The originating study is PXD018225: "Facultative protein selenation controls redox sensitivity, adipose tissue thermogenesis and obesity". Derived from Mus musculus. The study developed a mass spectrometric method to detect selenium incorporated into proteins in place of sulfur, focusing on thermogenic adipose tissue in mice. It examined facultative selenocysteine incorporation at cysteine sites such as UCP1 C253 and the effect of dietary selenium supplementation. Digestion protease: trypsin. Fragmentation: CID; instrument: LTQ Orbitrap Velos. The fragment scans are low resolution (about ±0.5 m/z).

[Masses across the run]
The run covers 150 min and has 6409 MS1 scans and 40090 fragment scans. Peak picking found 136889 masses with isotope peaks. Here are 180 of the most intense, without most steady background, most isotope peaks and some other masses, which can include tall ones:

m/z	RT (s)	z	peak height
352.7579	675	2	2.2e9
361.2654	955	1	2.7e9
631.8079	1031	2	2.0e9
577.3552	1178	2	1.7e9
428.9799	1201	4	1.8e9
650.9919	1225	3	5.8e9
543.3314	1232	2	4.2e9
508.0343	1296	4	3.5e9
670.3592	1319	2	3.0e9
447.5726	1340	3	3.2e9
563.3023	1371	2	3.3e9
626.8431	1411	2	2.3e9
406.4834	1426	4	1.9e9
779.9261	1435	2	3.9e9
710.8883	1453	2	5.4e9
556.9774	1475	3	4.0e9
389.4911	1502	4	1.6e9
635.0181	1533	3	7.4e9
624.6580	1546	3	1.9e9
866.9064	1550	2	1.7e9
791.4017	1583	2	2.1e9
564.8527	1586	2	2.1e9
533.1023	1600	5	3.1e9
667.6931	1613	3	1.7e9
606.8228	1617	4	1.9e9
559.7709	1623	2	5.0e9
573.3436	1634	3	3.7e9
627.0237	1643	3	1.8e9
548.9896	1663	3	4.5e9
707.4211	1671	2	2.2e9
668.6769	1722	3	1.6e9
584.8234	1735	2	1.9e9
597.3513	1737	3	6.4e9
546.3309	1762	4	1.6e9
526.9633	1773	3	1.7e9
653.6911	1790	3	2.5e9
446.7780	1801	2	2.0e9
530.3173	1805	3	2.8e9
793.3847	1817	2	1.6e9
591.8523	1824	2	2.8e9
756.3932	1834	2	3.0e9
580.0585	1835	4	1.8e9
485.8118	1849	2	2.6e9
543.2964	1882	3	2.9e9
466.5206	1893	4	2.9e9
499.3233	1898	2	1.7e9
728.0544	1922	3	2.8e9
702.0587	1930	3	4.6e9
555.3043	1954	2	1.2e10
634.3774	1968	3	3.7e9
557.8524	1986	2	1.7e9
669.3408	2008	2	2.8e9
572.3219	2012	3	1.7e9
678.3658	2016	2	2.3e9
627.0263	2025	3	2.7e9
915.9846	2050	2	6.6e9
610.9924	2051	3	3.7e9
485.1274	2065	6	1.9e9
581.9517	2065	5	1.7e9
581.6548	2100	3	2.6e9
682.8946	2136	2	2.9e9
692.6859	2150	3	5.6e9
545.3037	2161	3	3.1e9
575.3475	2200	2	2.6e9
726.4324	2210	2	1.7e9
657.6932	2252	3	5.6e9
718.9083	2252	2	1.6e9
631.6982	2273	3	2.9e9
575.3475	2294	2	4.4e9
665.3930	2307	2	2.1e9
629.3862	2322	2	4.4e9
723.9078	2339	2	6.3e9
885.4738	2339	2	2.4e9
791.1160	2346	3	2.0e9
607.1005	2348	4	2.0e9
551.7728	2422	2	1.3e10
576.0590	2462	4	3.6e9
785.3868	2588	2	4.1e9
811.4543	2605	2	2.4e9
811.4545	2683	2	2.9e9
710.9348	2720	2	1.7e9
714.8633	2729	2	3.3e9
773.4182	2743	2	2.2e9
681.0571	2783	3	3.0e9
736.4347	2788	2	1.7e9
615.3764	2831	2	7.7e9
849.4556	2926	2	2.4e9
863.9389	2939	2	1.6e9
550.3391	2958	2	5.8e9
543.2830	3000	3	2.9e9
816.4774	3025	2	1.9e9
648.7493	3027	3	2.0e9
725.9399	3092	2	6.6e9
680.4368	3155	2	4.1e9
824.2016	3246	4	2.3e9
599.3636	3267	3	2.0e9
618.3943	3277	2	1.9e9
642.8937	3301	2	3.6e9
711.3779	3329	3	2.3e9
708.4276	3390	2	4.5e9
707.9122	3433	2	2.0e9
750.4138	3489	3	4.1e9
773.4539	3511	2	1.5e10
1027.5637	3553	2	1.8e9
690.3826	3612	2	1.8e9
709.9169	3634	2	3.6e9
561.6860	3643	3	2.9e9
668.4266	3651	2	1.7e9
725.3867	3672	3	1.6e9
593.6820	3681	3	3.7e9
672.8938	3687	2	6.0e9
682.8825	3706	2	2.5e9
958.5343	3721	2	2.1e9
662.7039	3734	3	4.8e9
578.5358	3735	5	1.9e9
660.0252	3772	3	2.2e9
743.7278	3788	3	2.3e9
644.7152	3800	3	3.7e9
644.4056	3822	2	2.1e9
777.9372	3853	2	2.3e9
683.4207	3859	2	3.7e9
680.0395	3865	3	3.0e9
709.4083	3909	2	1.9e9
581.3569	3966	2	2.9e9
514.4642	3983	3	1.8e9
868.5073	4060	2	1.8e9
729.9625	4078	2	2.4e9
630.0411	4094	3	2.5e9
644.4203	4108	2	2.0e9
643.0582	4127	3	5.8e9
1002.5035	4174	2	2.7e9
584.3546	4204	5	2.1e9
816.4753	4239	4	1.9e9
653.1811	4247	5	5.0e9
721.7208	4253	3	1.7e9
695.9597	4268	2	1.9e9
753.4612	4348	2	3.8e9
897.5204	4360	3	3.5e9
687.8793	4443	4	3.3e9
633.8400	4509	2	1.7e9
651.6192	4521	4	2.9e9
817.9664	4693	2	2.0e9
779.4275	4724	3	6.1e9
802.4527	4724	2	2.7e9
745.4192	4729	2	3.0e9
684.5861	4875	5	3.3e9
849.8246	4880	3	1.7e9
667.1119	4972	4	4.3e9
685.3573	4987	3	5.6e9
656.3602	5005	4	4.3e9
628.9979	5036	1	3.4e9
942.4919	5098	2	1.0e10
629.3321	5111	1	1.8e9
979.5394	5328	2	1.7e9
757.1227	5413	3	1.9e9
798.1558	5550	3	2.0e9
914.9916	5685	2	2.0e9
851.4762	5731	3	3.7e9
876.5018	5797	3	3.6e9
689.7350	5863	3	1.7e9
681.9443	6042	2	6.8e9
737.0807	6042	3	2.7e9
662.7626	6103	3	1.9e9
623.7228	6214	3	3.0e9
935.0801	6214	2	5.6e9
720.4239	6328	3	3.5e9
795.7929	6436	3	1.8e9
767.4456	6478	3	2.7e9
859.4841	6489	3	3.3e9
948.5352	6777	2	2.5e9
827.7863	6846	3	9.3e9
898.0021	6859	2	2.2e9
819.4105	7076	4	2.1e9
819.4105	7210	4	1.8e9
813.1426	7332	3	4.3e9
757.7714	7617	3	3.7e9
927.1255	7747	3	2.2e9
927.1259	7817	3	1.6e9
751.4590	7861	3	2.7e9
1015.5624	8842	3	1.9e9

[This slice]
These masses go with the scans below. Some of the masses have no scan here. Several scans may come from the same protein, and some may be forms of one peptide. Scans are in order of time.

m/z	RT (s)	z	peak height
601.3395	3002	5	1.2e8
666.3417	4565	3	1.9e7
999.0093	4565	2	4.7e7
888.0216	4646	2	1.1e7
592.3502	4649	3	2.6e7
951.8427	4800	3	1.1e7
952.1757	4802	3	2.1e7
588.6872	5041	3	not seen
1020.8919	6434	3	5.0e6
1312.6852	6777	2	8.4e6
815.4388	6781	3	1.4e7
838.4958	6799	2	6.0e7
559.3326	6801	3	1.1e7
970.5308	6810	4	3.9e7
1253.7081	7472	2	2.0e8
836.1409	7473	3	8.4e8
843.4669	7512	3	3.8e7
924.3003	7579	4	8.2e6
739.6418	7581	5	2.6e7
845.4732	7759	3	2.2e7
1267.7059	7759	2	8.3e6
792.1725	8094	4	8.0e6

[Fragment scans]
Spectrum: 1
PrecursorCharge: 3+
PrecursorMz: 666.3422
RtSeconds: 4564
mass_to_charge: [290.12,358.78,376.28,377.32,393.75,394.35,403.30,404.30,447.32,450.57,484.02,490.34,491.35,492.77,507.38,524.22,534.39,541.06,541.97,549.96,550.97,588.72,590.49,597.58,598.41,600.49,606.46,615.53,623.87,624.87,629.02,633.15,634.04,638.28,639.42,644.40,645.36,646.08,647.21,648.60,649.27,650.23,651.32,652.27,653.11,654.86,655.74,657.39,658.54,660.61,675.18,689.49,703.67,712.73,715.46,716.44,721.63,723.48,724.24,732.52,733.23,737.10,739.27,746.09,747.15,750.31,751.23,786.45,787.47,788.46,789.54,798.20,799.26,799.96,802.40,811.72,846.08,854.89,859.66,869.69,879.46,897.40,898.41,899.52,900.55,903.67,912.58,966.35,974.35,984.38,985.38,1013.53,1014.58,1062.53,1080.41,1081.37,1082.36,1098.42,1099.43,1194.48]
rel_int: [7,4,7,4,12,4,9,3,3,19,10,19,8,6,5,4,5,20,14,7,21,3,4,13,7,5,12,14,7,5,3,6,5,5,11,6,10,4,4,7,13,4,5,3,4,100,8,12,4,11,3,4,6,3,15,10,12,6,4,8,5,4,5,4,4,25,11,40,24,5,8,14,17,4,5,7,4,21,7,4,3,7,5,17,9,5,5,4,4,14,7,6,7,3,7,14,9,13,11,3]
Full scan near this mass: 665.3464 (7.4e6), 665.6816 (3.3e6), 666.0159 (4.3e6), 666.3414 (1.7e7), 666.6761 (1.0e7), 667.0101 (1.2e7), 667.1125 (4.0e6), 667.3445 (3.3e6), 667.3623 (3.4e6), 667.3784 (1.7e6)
Leading candidate: [TMT6plex]-FIPGAALNSM[Oxidation]TDMLDR
Confidence in the match: 0.99
Ion assignments: b6 = 786.45, y6 = 750.31, b6 isotope = 787.47, b14(2+) = 854.89, b9(2+) = 550.97, b2 = 490.34, b7 = 899.52, b5 = 715.46, y9-NH3 = 1081.37, b13(2+) = 798.20, y8 = 984.38, b10-H2O(2+) = 615.53, y5 = 649.27, y9 = 1098.42, y10(2+) = 606.46, b6(2+) = 393.75, precursor-H2O(3+) = 660.61, y6 isotope = 751.23, y9 isotope = 1099.43, y9-NH3 isotope = 1082.36, b7 isotope = 900.55, y3 = 403.30, b12(2+) = 732.52, b2 isotope = 491.35, y8 isotope = 985.38, y2 = 290.12, y7 = 897.40, b8 = 1013.53, y8(2+) = 492.77, b4 = 644.40, y7 isotope = 898.41, y5 isotope = 650.23, y3 isotope = 404.30

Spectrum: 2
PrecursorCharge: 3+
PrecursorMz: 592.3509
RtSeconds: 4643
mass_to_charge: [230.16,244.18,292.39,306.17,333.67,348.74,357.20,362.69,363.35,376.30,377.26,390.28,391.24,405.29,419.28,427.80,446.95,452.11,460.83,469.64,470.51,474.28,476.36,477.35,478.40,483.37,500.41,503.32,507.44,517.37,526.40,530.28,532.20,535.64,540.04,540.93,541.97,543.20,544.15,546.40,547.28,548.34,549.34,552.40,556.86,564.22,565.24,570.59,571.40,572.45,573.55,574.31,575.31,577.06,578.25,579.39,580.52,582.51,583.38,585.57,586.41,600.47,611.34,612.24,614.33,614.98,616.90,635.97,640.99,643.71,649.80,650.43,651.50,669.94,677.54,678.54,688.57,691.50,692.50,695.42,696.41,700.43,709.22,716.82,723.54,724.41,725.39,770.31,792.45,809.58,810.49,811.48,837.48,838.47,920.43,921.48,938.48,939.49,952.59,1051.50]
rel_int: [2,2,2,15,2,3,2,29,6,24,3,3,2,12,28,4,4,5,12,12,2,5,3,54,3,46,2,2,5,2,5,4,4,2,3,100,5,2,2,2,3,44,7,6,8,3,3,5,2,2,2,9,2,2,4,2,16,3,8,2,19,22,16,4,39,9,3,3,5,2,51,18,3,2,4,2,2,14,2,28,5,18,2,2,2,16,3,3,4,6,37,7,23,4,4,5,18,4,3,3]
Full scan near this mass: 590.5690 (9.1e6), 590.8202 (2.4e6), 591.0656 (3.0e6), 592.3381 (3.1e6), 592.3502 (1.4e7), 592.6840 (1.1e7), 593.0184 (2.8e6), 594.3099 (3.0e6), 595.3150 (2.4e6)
Leading candidate: [TMT6plex]-MLHLIQDFATK[TMT6plex]
Confidence in the match: 0.99
Ion assignments: b7(2+) = 540.93, y2 = 477.35, b9(2+) = 649.80, b6(2+) = 483.37, y3 = 548.34, b8(2+) = 614.33, y5 = 810.49, b4(2+) = 362.69, y4 = 695.42, b5(2+) = 419.28, y1 = 376.30, b5 = 837.48, precursor-H2O(3+) = 586.41, y6 = 938.48, b10(2+) = 700.43, b3 = 611.34, b4 = 724.41, b3(2+) = 306.17, b10-H2O(2+) = 691.50, y6(2+) = 469.64, y6-H2O(2+) = 460.83, y8-NH3(2+) or y8-H2O(2+) = 574.31, y5 isotope = 811.48, y3 isotope = 549.34, b2 = 474.28, y7(2+) = 526.40, b5 isotope = 838.47, y6 isotope = 939.49, b3 isotope = 612.24, b4 isotope = 725.39, y2 isotope = 478.40, y1 isotope = 377.26, y7 = 1051.50

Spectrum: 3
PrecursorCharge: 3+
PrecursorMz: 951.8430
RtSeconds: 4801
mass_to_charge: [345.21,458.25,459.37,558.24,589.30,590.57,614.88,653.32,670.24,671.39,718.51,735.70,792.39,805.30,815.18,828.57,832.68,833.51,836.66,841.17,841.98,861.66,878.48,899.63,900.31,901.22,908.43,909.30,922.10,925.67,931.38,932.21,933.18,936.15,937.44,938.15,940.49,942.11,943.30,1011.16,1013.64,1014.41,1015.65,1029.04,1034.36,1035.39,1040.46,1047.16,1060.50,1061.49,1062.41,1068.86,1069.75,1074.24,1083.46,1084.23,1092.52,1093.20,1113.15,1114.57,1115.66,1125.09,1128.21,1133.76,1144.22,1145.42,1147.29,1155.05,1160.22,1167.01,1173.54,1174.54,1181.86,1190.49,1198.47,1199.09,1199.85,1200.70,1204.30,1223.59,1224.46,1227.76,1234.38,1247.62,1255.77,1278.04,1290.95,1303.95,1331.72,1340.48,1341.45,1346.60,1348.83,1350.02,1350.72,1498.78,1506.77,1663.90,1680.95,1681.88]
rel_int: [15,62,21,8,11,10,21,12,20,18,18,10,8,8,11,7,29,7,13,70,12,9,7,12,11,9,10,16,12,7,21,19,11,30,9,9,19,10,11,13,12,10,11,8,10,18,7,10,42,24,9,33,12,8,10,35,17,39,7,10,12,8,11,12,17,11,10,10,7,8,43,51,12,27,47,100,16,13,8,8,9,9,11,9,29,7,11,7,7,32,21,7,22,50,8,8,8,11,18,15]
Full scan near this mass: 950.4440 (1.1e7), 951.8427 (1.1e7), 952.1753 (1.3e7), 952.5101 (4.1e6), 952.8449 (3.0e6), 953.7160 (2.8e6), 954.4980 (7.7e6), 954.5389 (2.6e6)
Leading candidate: [TMT6plex]-DLMENC[Nethylmaleimide]IPNNQLSK[TMT6plex]PDALVR
Confidence in the match: 0.99
Ion assignments: y13(2+) = 841.17, y4 or b2 = 458.25, y18(2+) or b16(2+) = 1198.47, b7 = 1173.54, b6 = 1060.50, y16(2+) = 1068.86, b19(2+) = 1340.48, b6 isotope = 1061.49, y6 = 670.24, y13 = 1680.95, b14(2+) = 1092.52, b1 = 345.21, y13 isotope = 1681.88, y6-NH3 = 653.32, b17(2+) = 1234.38, y13-NH3 = 1663.90, b3 = 589.30, b18(2+) = 1290.95, y11(2+) = 735.70, y8 = 1114.57, y9 = 1227.76, b10 = 1498.78, y12(2+) = 792.39

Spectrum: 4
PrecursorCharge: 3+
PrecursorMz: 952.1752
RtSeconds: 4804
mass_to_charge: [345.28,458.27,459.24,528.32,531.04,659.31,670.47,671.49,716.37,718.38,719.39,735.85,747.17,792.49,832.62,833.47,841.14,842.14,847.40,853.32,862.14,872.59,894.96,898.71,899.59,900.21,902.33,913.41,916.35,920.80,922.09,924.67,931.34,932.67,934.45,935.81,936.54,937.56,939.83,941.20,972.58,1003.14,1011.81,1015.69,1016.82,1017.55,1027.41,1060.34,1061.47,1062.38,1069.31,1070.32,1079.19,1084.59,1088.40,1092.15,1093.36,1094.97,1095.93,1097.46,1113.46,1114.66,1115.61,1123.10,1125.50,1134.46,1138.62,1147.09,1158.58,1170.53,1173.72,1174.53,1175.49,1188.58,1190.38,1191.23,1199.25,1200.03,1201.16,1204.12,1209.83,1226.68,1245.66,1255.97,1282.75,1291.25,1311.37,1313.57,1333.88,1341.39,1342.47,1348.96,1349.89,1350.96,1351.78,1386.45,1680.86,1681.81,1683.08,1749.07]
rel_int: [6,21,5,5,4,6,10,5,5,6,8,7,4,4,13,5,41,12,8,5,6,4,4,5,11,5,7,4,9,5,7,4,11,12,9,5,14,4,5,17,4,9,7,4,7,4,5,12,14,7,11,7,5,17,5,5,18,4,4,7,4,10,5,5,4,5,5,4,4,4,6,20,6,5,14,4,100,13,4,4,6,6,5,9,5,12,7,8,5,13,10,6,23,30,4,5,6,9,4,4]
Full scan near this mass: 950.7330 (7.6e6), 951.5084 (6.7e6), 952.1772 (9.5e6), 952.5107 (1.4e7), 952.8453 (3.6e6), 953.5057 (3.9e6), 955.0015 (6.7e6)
Against scan 3, the neutral mass is about 1.00 Da heavier. Recurring here: scan 3's b1, b18(2+), y6, y8, y12(2+), y13, y13(2+) and y16(2+).
Leading candidate: [TMT6plex]-DLMEN[Deamidated]C[Nethylmaleimide]IPNNQLSK[TMT6plex]PDALVR
Confidence in the match: 0.70
Other possibilities: [TMT6plex]-DLMENC[Nethylmaleimide]IPNNQLSK[TMT6plex]PDALVR with an M+1 precursor (0.10)
Ion assignments for the leading candidate: y18(2+) or b16(2+) = 1199.25, y13(2+) = 841.14, y4 or b2 = 458.27, b7 = 1174.53, b14(2+) = 1093.36, b6 = 1061.47, b18(2+) = 1291.25, y16(2+) = 1069.31, y8 = 1114.66, y6 = 670.47, y19(2+) = 1255.97, b6 isotope = 1062.38, b7 isotope = 1175.49, y9-H2O = 1209.83, b1 = 345.28, y13 = 1680.86, b4 = 718.38, y6 isotope = 671.49, y8 isotope = 1115.61, y12(2+) = 792.49

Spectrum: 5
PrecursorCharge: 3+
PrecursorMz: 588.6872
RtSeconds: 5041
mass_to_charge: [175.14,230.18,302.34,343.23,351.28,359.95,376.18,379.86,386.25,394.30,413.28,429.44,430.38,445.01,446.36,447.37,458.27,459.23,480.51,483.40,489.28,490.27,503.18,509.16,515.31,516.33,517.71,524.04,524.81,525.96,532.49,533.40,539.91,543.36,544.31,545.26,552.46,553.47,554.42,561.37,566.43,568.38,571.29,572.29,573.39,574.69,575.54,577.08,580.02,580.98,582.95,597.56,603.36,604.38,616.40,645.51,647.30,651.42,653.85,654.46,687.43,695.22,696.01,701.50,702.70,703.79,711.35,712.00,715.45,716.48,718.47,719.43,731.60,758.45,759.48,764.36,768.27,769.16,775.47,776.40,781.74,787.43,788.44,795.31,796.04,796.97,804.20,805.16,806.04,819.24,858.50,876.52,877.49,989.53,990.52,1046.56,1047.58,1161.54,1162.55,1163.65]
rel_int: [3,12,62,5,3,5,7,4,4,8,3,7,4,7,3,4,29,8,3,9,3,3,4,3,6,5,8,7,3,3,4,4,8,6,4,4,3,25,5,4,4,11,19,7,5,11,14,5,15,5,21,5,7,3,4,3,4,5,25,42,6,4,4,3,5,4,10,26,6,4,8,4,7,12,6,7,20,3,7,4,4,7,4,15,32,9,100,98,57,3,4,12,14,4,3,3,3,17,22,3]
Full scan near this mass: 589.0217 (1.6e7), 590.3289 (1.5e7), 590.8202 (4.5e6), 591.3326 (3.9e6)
Leading candidate: [TMT6plex]-LDLFSALGDAK[TMT6plex]R
Confidence in the match: 0.99
Ion assignments: y3(2+) = 302.34, b2 = 458.27, y10(2+) = 653.85, precursor-H2O(3+) = 582.95, b3 = 571.29, b9 = 1161.54, b11(2+) = 795.31, y5-NH3 = 758.45, b6 = 876.52, y11(2+) = 711.35, y4 or b4 = 718.47, b2 isotope = 459.23, b3 isotope = 572.29, y5 = 775.47, y3 = 603.36, y5-NH3 isotope = 759.48, a3 = 543.36, b1 = 343.23, y5 isotope = 776.40, b7 = 989.53, y1 = 175.14, b7 isotope = 990.52, y3 isotope = 604.38

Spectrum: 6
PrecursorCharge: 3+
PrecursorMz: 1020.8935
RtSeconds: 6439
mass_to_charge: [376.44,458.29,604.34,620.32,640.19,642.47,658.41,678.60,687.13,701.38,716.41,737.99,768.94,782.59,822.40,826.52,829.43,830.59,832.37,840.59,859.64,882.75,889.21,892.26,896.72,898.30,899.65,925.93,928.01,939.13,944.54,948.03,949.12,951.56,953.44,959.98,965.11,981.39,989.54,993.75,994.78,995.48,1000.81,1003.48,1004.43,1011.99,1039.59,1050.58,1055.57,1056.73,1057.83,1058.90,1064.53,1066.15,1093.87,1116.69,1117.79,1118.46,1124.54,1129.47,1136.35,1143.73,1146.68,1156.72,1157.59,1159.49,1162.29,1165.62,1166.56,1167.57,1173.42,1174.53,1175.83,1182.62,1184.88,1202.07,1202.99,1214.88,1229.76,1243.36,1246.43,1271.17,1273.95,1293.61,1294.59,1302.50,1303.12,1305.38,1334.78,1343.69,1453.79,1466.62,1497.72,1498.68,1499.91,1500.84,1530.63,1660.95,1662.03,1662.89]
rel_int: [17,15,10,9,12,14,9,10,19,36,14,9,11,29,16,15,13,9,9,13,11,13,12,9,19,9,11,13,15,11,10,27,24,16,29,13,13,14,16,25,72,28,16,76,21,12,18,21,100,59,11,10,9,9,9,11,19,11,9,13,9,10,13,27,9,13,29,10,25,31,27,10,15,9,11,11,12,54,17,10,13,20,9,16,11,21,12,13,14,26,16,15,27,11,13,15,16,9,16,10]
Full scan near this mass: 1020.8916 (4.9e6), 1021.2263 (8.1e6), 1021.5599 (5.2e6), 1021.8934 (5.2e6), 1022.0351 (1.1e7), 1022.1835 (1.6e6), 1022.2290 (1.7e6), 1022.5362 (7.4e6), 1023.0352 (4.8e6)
Leading candidate: [TMT6plex]-IDISPAPENPHYC[Nethylmaleimide]LTPELLQVK[TMT6plex]
Confidence in the match: 0.99
Ion assignments: y7 = 1055.57, b15(2+) = 1003.48, y7 isotope = 1056.73, b12(2+) = 782.59, y13(2+) = 948.03, y10 = 1497.72, y8 = 1156.72, b9 = 1166.56, b13(2+) = 896.72, b19(2+) = 1229.76, b6 = 826.52, b2 or y2-NH3 = 458.29, y4 = 716.41, y5 = 829.43, y12(2+) = 899.65, y18(2+) = 1202.07, y10 isotope = 1498.68, b17(2+) = 1116.69, y8 isotope = 1157.59, y11 = 1660.95, y5 isotope = 830.59, b4 = 658.41

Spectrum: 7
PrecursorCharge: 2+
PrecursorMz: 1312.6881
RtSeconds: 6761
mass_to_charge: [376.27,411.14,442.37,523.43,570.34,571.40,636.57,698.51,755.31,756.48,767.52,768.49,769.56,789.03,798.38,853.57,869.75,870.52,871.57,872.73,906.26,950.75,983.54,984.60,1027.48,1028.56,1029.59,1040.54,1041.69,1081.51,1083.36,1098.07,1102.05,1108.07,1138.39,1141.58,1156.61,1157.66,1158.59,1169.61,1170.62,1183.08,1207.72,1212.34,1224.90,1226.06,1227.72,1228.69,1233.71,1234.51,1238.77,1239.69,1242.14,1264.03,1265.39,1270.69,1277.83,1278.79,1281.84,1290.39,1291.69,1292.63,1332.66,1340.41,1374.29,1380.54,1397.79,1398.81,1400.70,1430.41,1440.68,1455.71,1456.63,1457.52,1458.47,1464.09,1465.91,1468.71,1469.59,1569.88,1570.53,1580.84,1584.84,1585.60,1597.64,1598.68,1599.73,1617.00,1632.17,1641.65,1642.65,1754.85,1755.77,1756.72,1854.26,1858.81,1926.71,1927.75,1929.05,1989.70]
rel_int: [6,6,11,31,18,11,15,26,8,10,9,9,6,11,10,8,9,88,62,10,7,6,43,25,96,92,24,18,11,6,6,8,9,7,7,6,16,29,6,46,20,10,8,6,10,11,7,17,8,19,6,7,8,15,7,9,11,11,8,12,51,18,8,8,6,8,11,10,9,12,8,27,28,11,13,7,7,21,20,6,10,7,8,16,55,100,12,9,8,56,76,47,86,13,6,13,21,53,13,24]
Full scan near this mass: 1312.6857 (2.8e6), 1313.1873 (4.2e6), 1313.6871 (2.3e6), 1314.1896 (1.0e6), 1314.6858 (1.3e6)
Leading candidate: [TMT6plex]-VLQQGDIGEC[Nethylmaleimide]AEPYMIFK[TMT6plex]
Confidence in the match: 0.99
Ion assignments: y6 = 1027.48, b6 = 870.52, b6 isotope = 871.57, y11 = 1641.65, b12 = 1597.64, y12 = 1754.85, b9 = 1169.61, b7 = 983.54, y2 = 523.43, y9 isotope = 1456.63, y9 = 1455.71, b4 = 698.51, b7 isotope = 984.60, b11 = 1468.71, y14 = 1926.71, b9 isotope = 1170.62, b11 isotope = 1469.59, b3 = 570.34, b8 = 1040.54, y7 = 1156.61, y3 = 636.57, b10 = 1397.79, b2 = 442.37, b8 isotope = 1041.69, b10 isotope = 1398.81, y4 = 767.52, y10 = 1584.84, b6-NH3 = 853.57, b10-NH3 = 1380.54, a11 = 1440.68, b5 = 755.31, y8 = 1227.72, b12-NH3 = 1580.84, y1 = 376.27, a9 = 1141.58, a12 = 1569.88

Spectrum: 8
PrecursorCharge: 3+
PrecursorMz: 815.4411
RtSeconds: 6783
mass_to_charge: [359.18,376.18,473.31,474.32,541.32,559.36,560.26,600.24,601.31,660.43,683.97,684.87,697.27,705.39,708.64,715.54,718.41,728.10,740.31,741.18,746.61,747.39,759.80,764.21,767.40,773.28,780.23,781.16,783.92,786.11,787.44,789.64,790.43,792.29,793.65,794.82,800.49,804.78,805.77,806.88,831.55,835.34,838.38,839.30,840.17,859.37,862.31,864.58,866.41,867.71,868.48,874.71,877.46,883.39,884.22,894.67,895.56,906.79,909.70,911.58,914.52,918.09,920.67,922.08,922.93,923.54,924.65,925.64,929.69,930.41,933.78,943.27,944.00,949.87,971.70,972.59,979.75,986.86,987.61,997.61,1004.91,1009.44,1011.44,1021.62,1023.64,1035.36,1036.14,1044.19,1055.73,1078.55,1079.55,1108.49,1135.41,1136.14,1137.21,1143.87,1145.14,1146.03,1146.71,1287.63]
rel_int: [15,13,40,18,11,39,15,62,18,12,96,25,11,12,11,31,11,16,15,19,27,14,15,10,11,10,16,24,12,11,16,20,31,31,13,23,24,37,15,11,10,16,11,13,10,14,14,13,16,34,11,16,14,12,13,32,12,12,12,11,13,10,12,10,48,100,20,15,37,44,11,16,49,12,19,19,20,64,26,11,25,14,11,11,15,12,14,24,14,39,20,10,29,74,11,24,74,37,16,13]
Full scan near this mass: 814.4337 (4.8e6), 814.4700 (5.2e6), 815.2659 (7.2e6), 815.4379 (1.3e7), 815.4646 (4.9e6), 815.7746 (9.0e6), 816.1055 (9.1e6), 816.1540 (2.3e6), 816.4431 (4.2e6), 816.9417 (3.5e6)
Leading candidate: [TMT6plex]-ELSPPLPDK[TMT6plex]FFDYFDR
Confidence in the match: 0.99
Ion assignments: y8(2+) = 683.97, y14(2+) = 986.86, y4 = 600.24, b12(2+) = 922.93, b8 or b14(2+) = 1078.55, b3 = 559.36, y5 = 715.54, b10(2+) = 792.29, y4 isotope = 601.31, b6 = 866.41, b1 = 359.18, b3 isotope = 560.26, y7 = 1009.44, y6 = 862.31, b9(2+) = 718.41, b3-H2O = 541.32

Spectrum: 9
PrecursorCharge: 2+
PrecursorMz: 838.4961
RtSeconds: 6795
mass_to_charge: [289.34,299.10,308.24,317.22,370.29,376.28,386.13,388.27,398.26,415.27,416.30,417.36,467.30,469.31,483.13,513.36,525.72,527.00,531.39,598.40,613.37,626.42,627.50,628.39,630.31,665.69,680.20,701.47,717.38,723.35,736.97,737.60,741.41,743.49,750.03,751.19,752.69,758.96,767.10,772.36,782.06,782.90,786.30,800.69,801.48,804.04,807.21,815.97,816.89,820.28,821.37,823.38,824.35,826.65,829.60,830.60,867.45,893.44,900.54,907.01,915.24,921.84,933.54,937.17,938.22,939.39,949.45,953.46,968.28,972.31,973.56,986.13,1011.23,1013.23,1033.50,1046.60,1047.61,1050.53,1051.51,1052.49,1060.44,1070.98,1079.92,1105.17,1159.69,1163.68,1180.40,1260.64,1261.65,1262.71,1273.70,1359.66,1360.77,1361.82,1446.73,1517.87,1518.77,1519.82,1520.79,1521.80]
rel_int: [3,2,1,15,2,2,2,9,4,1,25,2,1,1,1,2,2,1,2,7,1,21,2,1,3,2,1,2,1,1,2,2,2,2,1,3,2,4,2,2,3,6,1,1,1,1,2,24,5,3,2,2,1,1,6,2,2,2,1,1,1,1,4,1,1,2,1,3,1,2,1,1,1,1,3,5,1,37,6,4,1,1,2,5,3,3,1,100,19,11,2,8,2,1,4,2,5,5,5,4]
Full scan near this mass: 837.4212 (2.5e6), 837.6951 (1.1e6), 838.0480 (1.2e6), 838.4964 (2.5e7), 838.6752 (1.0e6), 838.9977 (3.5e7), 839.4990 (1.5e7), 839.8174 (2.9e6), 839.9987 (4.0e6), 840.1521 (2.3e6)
Leading candidate: [TMT6plex]-SVPLPPLILNC[Nethylmaleimide]R
Confidence in the match: 0.99
Ion assignments: y10 = 1260.64, y8 = 1050.53, b2 = 416.30, b4 = 626.42, y10 isotope = 1261.65, b1 = 317.22, a2 = 388.27, y11 = 1359.66, a4 = 598.40, y8 isotope = 1051.51, precursor-H2O(2+) = 829.60, b8 = 1046.60, b2-H2O = 398.26, b7 = 933.54, y8-NH3 = 1033.50, y9 = 1163.68, y7 = 953.46, y4 = 630.31, b9 = 1159.69, y11 isotope = 1360.77, y8(2+) = 525.72, b4 isotope = 627.50, y2-NH3 = 386.13, b2 isotope = 417.36, b8 isotope = 1047.61

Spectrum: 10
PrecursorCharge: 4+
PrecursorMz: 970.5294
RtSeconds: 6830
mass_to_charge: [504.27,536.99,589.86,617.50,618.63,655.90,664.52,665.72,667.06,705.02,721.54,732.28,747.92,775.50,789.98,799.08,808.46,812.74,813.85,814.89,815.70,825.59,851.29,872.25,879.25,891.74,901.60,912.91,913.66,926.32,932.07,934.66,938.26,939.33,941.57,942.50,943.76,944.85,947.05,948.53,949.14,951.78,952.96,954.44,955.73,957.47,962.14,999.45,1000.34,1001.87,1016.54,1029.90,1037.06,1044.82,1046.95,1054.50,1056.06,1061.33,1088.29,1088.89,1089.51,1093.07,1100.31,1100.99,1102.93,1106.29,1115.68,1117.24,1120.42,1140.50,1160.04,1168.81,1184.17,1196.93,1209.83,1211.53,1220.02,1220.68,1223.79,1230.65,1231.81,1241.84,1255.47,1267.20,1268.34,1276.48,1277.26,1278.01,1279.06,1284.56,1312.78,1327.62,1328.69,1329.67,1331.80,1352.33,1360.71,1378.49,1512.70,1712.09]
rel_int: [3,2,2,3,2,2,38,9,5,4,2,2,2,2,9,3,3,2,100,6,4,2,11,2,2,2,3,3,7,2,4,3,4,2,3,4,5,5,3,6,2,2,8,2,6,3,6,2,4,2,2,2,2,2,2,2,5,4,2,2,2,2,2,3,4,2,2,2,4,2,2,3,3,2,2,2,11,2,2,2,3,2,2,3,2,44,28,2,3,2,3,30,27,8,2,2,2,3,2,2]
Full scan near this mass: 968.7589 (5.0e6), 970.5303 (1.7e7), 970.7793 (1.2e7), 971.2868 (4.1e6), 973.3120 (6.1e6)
Leading candidate: [TMT6plex]-EVQK[TMT6plex]ENEFYMQLLQQALPPEQQMLQK[TMT6plex] with an M+1 precursor
Confidence in the match: 0.85
Ion assignments: b9(2+) = 813.85, b17(2+) = 1276.48, y9(2+) = 664.52, y9 = 1327.62, y9 isotope = 1328.69, b16(2+) = 1220.02, b13(2+) = 1056.06, b15(2+) = 1184.17, y2 = 504.27, y3 = 617.50, y8 = 1230.65

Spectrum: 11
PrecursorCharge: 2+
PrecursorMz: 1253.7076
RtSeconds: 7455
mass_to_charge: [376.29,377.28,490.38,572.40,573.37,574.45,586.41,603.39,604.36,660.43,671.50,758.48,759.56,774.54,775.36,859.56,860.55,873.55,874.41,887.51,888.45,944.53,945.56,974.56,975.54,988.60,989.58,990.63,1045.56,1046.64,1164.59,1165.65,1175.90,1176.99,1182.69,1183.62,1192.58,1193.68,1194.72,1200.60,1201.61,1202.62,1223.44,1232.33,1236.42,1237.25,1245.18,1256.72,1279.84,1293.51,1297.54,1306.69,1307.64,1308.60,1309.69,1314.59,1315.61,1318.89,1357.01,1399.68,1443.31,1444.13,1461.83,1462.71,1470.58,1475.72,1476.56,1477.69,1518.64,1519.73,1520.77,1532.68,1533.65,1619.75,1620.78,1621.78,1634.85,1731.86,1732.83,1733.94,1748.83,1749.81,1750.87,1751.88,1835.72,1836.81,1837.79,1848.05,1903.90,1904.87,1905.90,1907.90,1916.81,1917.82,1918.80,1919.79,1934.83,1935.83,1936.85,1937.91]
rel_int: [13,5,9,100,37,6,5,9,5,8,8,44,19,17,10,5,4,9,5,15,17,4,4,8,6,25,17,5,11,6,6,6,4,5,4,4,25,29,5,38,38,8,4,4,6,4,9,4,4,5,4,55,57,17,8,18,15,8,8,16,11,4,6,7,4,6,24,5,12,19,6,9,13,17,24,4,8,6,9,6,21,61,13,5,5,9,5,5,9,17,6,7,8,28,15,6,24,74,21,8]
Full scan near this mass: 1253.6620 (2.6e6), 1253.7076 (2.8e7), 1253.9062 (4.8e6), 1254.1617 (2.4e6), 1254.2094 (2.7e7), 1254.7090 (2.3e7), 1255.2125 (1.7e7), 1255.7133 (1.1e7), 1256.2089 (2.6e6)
Leading candidate: [TMT6plex]-FLLGNLTGFNPETDSVPVK[TMT6plex]
Confidence in the match: 0.99
Ion assignments: y3 = 572.40, b10 = 1306.69, y5 = 758.48, y9 = 1200.60, y3 isotope = 573.37, b16-NH3 = 1917.82, b9 = 1192.58, b7 = 988.60, b16 = 1934.83, b14 = 1748.83, y5 isotope = 759.56, y10 = 1314.59, b5 = 774.54, y13 = 1619.75, b7 isotope = 989.58, b6 = 887.51, y10 isotope = 1315.61, b16-NH3 isotope = 1918.80, y1 = 376.29, y12 = 1518.64, b8 = 1045.56, b5 isotope = 775.36, b2 = 490.38, y6 = 873.55, b12 = 1532.68, b3 = 603.39, y16 = 1903.90, y14 = 1732.83, b16-H2O = 1916.81, y7 = 974.56, b4 = 660.43, y4 = 671.50, y11 isotope = 1462.71, y11 = 1461.83, y14 isotope = 1733.94, b8 isotope = 1046.64, b14-NH3 = 1731.86, a9 = 1164.59, y7 isotope = 975.54, b15 = 1835.72, a6 = 859.56, y6 isotope = 874.41, y10-NH3 = 1297.54, y9-NH3 = 1183.62, y9-H2O = 1182.69

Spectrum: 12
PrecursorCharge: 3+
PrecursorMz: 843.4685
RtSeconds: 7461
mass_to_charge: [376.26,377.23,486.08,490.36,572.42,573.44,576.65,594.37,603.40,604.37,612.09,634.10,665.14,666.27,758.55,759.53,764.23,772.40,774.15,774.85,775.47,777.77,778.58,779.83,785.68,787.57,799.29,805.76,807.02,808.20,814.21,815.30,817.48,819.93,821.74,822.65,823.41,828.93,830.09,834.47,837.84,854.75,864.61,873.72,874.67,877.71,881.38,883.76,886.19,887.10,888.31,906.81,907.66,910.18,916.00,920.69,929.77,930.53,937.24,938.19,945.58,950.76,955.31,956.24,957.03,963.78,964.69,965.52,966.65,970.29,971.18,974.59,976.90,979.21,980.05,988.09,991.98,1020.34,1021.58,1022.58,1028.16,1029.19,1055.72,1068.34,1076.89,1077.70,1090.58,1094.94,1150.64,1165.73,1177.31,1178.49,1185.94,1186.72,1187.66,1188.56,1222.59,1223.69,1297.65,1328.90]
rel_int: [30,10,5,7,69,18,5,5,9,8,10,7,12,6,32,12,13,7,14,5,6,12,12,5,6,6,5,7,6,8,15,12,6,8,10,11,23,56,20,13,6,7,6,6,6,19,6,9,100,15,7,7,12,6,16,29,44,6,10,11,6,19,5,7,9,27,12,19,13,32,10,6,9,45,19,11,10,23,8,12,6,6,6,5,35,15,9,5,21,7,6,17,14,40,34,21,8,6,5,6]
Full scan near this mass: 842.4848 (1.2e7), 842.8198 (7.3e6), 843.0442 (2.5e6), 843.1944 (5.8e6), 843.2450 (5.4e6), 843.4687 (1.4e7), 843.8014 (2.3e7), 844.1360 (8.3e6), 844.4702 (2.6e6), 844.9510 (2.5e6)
Against scan 11, the neutral mass is about 21.98 Da heavier. Shared peaks include scan 11's b2, b3, y1, y3, y5, y6 and y7. Shifted by that mass: that scan's y9 to 1222.59.
Leading candidate: [TMT6plex]-FLLGNLTGFNPETDSVPVK[TMT6plex] and a sodium ion in place of a proton (+21.982 Da), position not fixed by the fragments
Confidence in the match: 0.90
Ion assignments: b14(2+) = 886.19, y3 = 572.42, b13(2+) = 828.93, b16(2+) = 979.21, b15(2+) = 929.77, y18(2+) or b18(2+) = 1076.89, y5 = 758.55, b16-H2O(2+) = 970.29, y1 = 376.26, b15-H2O(2+) = 920.69, y16(2+) = 963.78, y17(2+) = 1020.34, y3 isotope = 573.44, y5 isotope = 759.53, y9(2+) = 612.09, y13(2+) = 821.74, b3 = 603.40, y9 = 1222.59, b2 = 490.36, y7 = 974.59, y6 = 873.72, y9 isotope = 1223.69

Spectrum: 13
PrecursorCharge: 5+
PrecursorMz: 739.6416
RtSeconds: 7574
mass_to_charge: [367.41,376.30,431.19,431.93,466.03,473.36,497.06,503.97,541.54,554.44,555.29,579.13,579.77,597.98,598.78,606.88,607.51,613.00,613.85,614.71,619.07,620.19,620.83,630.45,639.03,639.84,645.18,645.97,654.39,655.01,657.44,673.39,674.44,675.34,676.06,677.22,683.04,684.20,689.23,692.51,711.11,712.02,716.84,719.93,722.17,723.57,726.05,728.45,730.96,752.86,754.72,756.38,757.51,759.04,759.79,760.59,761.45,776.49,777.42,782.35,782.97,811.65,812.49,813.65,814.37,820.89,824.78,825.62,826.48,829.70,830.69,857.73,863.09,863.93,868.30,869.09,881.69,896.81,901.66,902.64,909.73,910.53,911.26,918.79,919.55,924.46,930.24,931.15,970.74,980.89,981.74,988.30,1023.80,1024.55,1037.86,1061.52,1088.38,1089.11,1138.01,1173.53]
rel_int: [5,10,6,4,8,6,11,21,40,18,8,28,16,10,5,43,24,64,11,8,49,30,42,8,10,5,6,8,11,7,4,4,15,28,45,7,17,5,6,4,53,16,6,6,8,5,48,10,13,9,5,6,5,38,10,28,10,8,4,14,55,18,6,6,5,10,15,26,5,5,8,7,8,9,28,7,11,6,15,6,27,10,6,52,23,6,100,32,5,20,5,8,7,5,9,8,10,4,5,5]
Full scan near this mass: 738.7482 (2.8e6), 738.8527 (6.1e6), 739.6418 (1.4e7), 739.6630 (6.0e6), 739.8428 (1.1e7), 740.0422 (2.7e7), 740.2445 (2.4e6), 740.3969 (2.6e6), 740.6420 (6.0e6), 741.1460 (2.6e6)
Leading candidate: [TMT6plex]-VNVTHK[TMT6plex]EEIILTPIEVAIEDMQK[TMT6plex]K[TMT6plex]
Confidence in the match: 0.99
Ion assignments: y12(2+) = 930.24, b12(3+) = 613.00, y8(2+) = 711.11, b12(2+) = 918.79, y6(2+) = 619.07, b15(3+) = 726.05, b16(3+) = 759.04, y9(2+) = 760.59, b11(2+) = 868.30, b12-H2O(2+) = 909.73, y13(2+) = 980.89, b10(2+) = 811.65, y5(2+) = 554.44, b14(3+) = 683.04, y11(2+) = 881.69, y13(3+) = 654.39, y4(2+) = 497.06, b15(2+) = 1088.38, y1 = 376.30, b14(2+) = 1023.80

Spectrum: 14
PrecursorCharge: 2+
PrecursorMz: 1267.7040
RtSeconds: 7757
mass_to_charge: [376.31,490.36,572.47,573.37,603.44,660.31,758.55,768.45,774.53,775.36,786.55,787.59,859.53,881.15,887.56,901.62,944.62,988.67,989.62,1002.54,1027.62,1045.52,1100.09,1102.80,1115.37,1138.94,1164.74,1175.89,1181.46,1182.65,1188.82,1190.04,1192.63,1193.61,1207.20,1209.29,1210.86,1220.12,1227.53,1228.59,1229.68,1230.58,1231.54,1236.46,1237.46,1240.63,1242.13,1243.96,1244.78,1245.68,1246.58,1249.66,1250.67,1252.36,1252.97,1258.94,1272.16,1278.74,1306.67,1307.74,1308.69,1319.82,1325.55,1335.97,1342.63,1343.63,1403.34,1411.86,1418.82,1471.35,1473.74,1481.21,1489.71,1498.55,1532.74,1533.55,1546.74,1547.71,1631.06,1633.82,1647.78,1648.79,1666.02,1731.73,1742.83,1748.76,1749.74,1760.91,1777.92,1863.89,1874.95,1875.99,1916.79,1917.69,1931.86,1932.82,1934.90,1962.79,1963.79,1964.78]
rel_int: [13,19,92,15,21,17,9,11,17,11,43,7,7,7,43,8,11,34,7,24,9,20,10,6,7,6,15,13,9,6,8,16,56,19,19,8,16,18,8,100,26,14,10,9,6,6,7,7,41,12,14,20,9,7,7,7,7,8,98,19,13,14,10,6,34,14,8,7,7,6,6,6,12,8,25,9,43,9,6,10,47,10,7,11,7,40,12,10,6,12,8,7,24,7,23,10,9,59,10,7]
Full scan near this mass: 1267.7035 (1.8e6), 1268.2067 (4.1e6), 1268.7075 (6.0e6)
Against scan 11, the neutral mass is about 27.99 Da heavier. Recurring here: scan 11's b7, b8, b9, b10, b12, b14, y1 and y3. Moved by the same mass: that scan's b15 to 1863.89, b16 to 1962.79, y5 to 786.55, y6 to 901.62, y7 to 1002.54.
Leading candidate: [TMT6plex]-FLLGNLTGFNPETDS[Formyl]VPVK[TMT6plex]
Confidence in the match: 0.90
Ion assignments: y9 = 1228.59, b10 = 1306.67, y3 = 572.47, b16 = 1962.79, b9 = 1192.63, y13 = 1647.78, b6 = 887.56, y5 = 786.55, y12 = 1546.74, b14 = 1748.76, y10 = 1342.63, b7 = 988.67, y9 isotope = 1229.68, b12 = 1532.74, y7 = 1002.54, y16 = 1931.86, b3 = 603.44, b8 = 1045.52, b10 isotope = 1307.74, b2 = 490.36, b9 isotope = 1193.61, b5 = 774.53, b4 = 660.31, y3 isotope = 573.37, y10 isotope = 1343.63, y1 = 376.31, b15 = 1863.89, b14 isotope = 1749.74, y11 = 1489.71, b14-NH3 = 1731.73, y5-H2O = 768.45, b5 isotope = 775.36, b16 isotope = 1963.79, y13 isotope = 1648.79, y14 = 1760.91, y16 isotope = 1932.82, y10-NH3 = 1325.55, b13 = 1633.82, a16 = 1934.90, b12 isotope = 1533.55, y12 isotope = 1547.71, b8-H2O = 1027.62, y15 = 1874.95, y6 = 901.62, a6 = 859.53, y14(2+) = 881.15, b7 isotope = 989.62, y5 isotope = 787.59, y14-H2O = 1742.83, y15 isotope = 1875.99

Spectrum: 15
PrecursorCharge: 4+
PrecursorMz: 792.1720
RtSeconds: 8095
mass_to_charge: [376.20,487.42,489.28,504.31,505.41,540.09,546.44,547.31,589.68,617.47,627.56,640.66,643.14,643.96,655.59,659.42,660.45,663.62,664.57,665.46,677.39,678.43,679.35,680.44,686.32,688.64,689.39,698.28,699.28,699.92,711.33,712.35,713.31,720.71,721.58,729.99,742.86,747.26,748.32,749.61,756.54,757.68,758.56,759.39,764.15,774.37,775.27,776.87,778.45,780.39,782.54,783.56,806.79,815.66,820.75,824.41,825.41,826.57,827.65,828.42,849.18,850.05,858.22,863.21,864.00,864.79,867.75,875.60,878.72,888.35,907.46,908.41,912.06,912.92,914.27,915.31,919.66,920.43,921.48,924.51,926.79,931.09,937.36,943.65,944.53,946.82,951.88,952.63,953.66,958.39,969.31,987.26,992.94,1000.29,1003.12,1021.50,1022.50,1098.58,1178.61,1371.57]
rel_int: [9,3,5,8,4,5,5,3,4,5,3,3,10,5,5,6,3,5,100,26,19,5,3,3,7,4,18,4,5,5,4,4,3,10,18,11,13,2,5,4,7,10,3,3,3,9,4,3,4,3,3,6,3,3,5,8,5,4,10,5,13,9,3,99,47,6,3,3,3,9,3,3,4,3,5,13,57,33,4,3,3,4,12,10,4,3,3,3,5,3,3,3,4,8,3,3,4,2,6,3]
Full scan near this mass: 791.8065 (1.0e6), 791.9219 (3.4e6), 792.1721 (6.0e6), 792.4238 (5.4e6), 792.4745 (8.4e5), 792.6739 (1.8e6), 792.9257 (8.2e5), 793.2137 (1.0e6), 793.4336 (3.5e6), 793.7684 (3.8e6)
Leading candidate: [TMT6plex]-ENEFYMQLLQQALPPEQQMLQK[TMT6plex] with an M+1 precursor
Confidence in the match: 0.85
Ion assignments: y9(2+) = 664.57, b12(2+) = 863.21, b13(2+) = 919.66, b11(2+) = 827.65, y1 = 376.20, y2 = 504.31, y3 = 617.47, y2 isotope = 505.41

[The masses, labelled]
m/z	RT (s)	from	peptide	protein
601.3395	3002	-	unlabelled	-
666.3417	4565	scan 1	[TMT6plex]-FIPGAALNSM[Oxidation]TDMLDR	Iars2
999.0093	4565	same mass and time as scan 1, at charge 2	[TMT6plex]-FIPGAALNSM[Oxidation]TDMLDR	Iars2
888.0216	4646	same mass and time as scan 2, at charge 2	[TMT6plex]-MLHLIQDFATK[TMT6plex]	Iars2
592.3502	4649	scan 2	[TMT6plex]-MLHLIQDFATK[TMT6plex]	Iars2
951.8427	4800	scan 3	[TMT6plex]-DLMENC[Nethylmaleimide]IPNNQLSK[TMT6plex]PDALVR	Maco1
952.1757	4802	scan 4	[TMT6plex]-DLMEN[Deamidated]C[Nethylmaleimide]IPNNQLSK[TMT6plex]PDALVR (uncertain)	Maco1, if the peptide is right
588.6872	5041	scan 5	[TMT6plex]-LDLFSALGDAK[TMT6plex]R	Maco1
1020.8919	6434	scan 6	[TMT6plex]-IDISPAPENPHYC[Nethylmaleimide]LTPELLQVK[TMT6plex]	Dock7
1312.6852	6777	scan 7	[TMT6plex]-VLQQGDIGEC[Nethylmaleimide]AEPYMIFK[TMT6plex]	Dock7
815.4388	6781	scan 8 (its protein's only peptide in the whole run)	[TMT6plex]-ELSPPLPDK[TMT6plex]FFDYFDR	Sgms2 (rests on one peptide)
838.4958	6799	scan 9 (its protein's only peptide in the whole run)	[TMT6plex]-SVPLPPLILNC[Nethylmaleimide]R	Mfap3 (rests on one peptide)
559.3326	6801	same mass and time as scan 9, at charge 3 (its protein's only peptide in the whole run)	[TMT6plex]-SVPLPPLILNC[Nethylmaleimide]R	Mfap3 (rests on one peptide)
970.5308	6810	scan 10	[TMT6plex]-EVQK[TMT6plex]ENEFYMQLLQQALPPEQQMLQK[TMT6plex] with an M+1 precursor	Maco1
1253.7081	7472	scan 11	[TMT6plex]-FLLGNLTGFNPETDSVPVK[TMT6plex]	Iars2
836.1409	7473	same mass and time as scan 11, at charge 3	[TMT6plex]-FLLGNLTGFNPETDSVPVK[TMT6plex]	Iars2
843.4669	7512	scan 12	[TMT6plex]-FLLGNLTGFNPETDSVPVK[TMT6plex] plus a sodium ion in place of a proton (+21.982 Da), site not determined	Iars2
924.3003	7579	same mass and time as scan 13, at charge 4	[TMT6plex]-VNVTHK[TMT6plex]EEIILTPIEVAIEDMQK[TMT6plex]K[TMT6plex]	Dock7
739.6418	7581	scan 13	[TMT6plex]-VNVTHK[TMT6plex]EEIILTPIEVAIEDMQK[TMT6plex]K[TMT6plex]	Dock7
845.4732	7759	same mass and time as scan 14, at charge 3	[TMT6plex]-FLLGNLTGFNPETDS[Formyl]VPVK[TMT6plex]	Iars2
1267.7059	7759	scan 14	[TMT6plex]-FLLGNLTGFNPETDS[Formyl]VPVK[TMT6plex]	Iars2
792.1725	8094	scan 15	[TMT6plex]-ENEFYMQLLQQALPPEQQMLQK[TMT6plex] with an M+1 precursor	Maco1

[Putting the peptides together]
- Scans 1, 2, 11, 12 and 14: 3 peptides of Isoleucine--tRNA ligase, mitochondrial (Iars2, Q8BIJ6). These scans cover residues 501-516, 732-750 and 759-769 of its 1012 residues.
- Scans 3, 5, 10 and 15: 4 peptides of Macoilin (Maco1, Q7TQE6). These scans cover residues 185-210, 366-385 and 580-591 of its 664 residues. Scan 4 may belong here too.
- Scans 6, 7 and 13: 3 peptides of Dedicator of cytokinesis protein 7 (Dock7, Q8R1A4). These scans cover residues 349-366, 511-532 and 1970-1993 of its 2130 residues.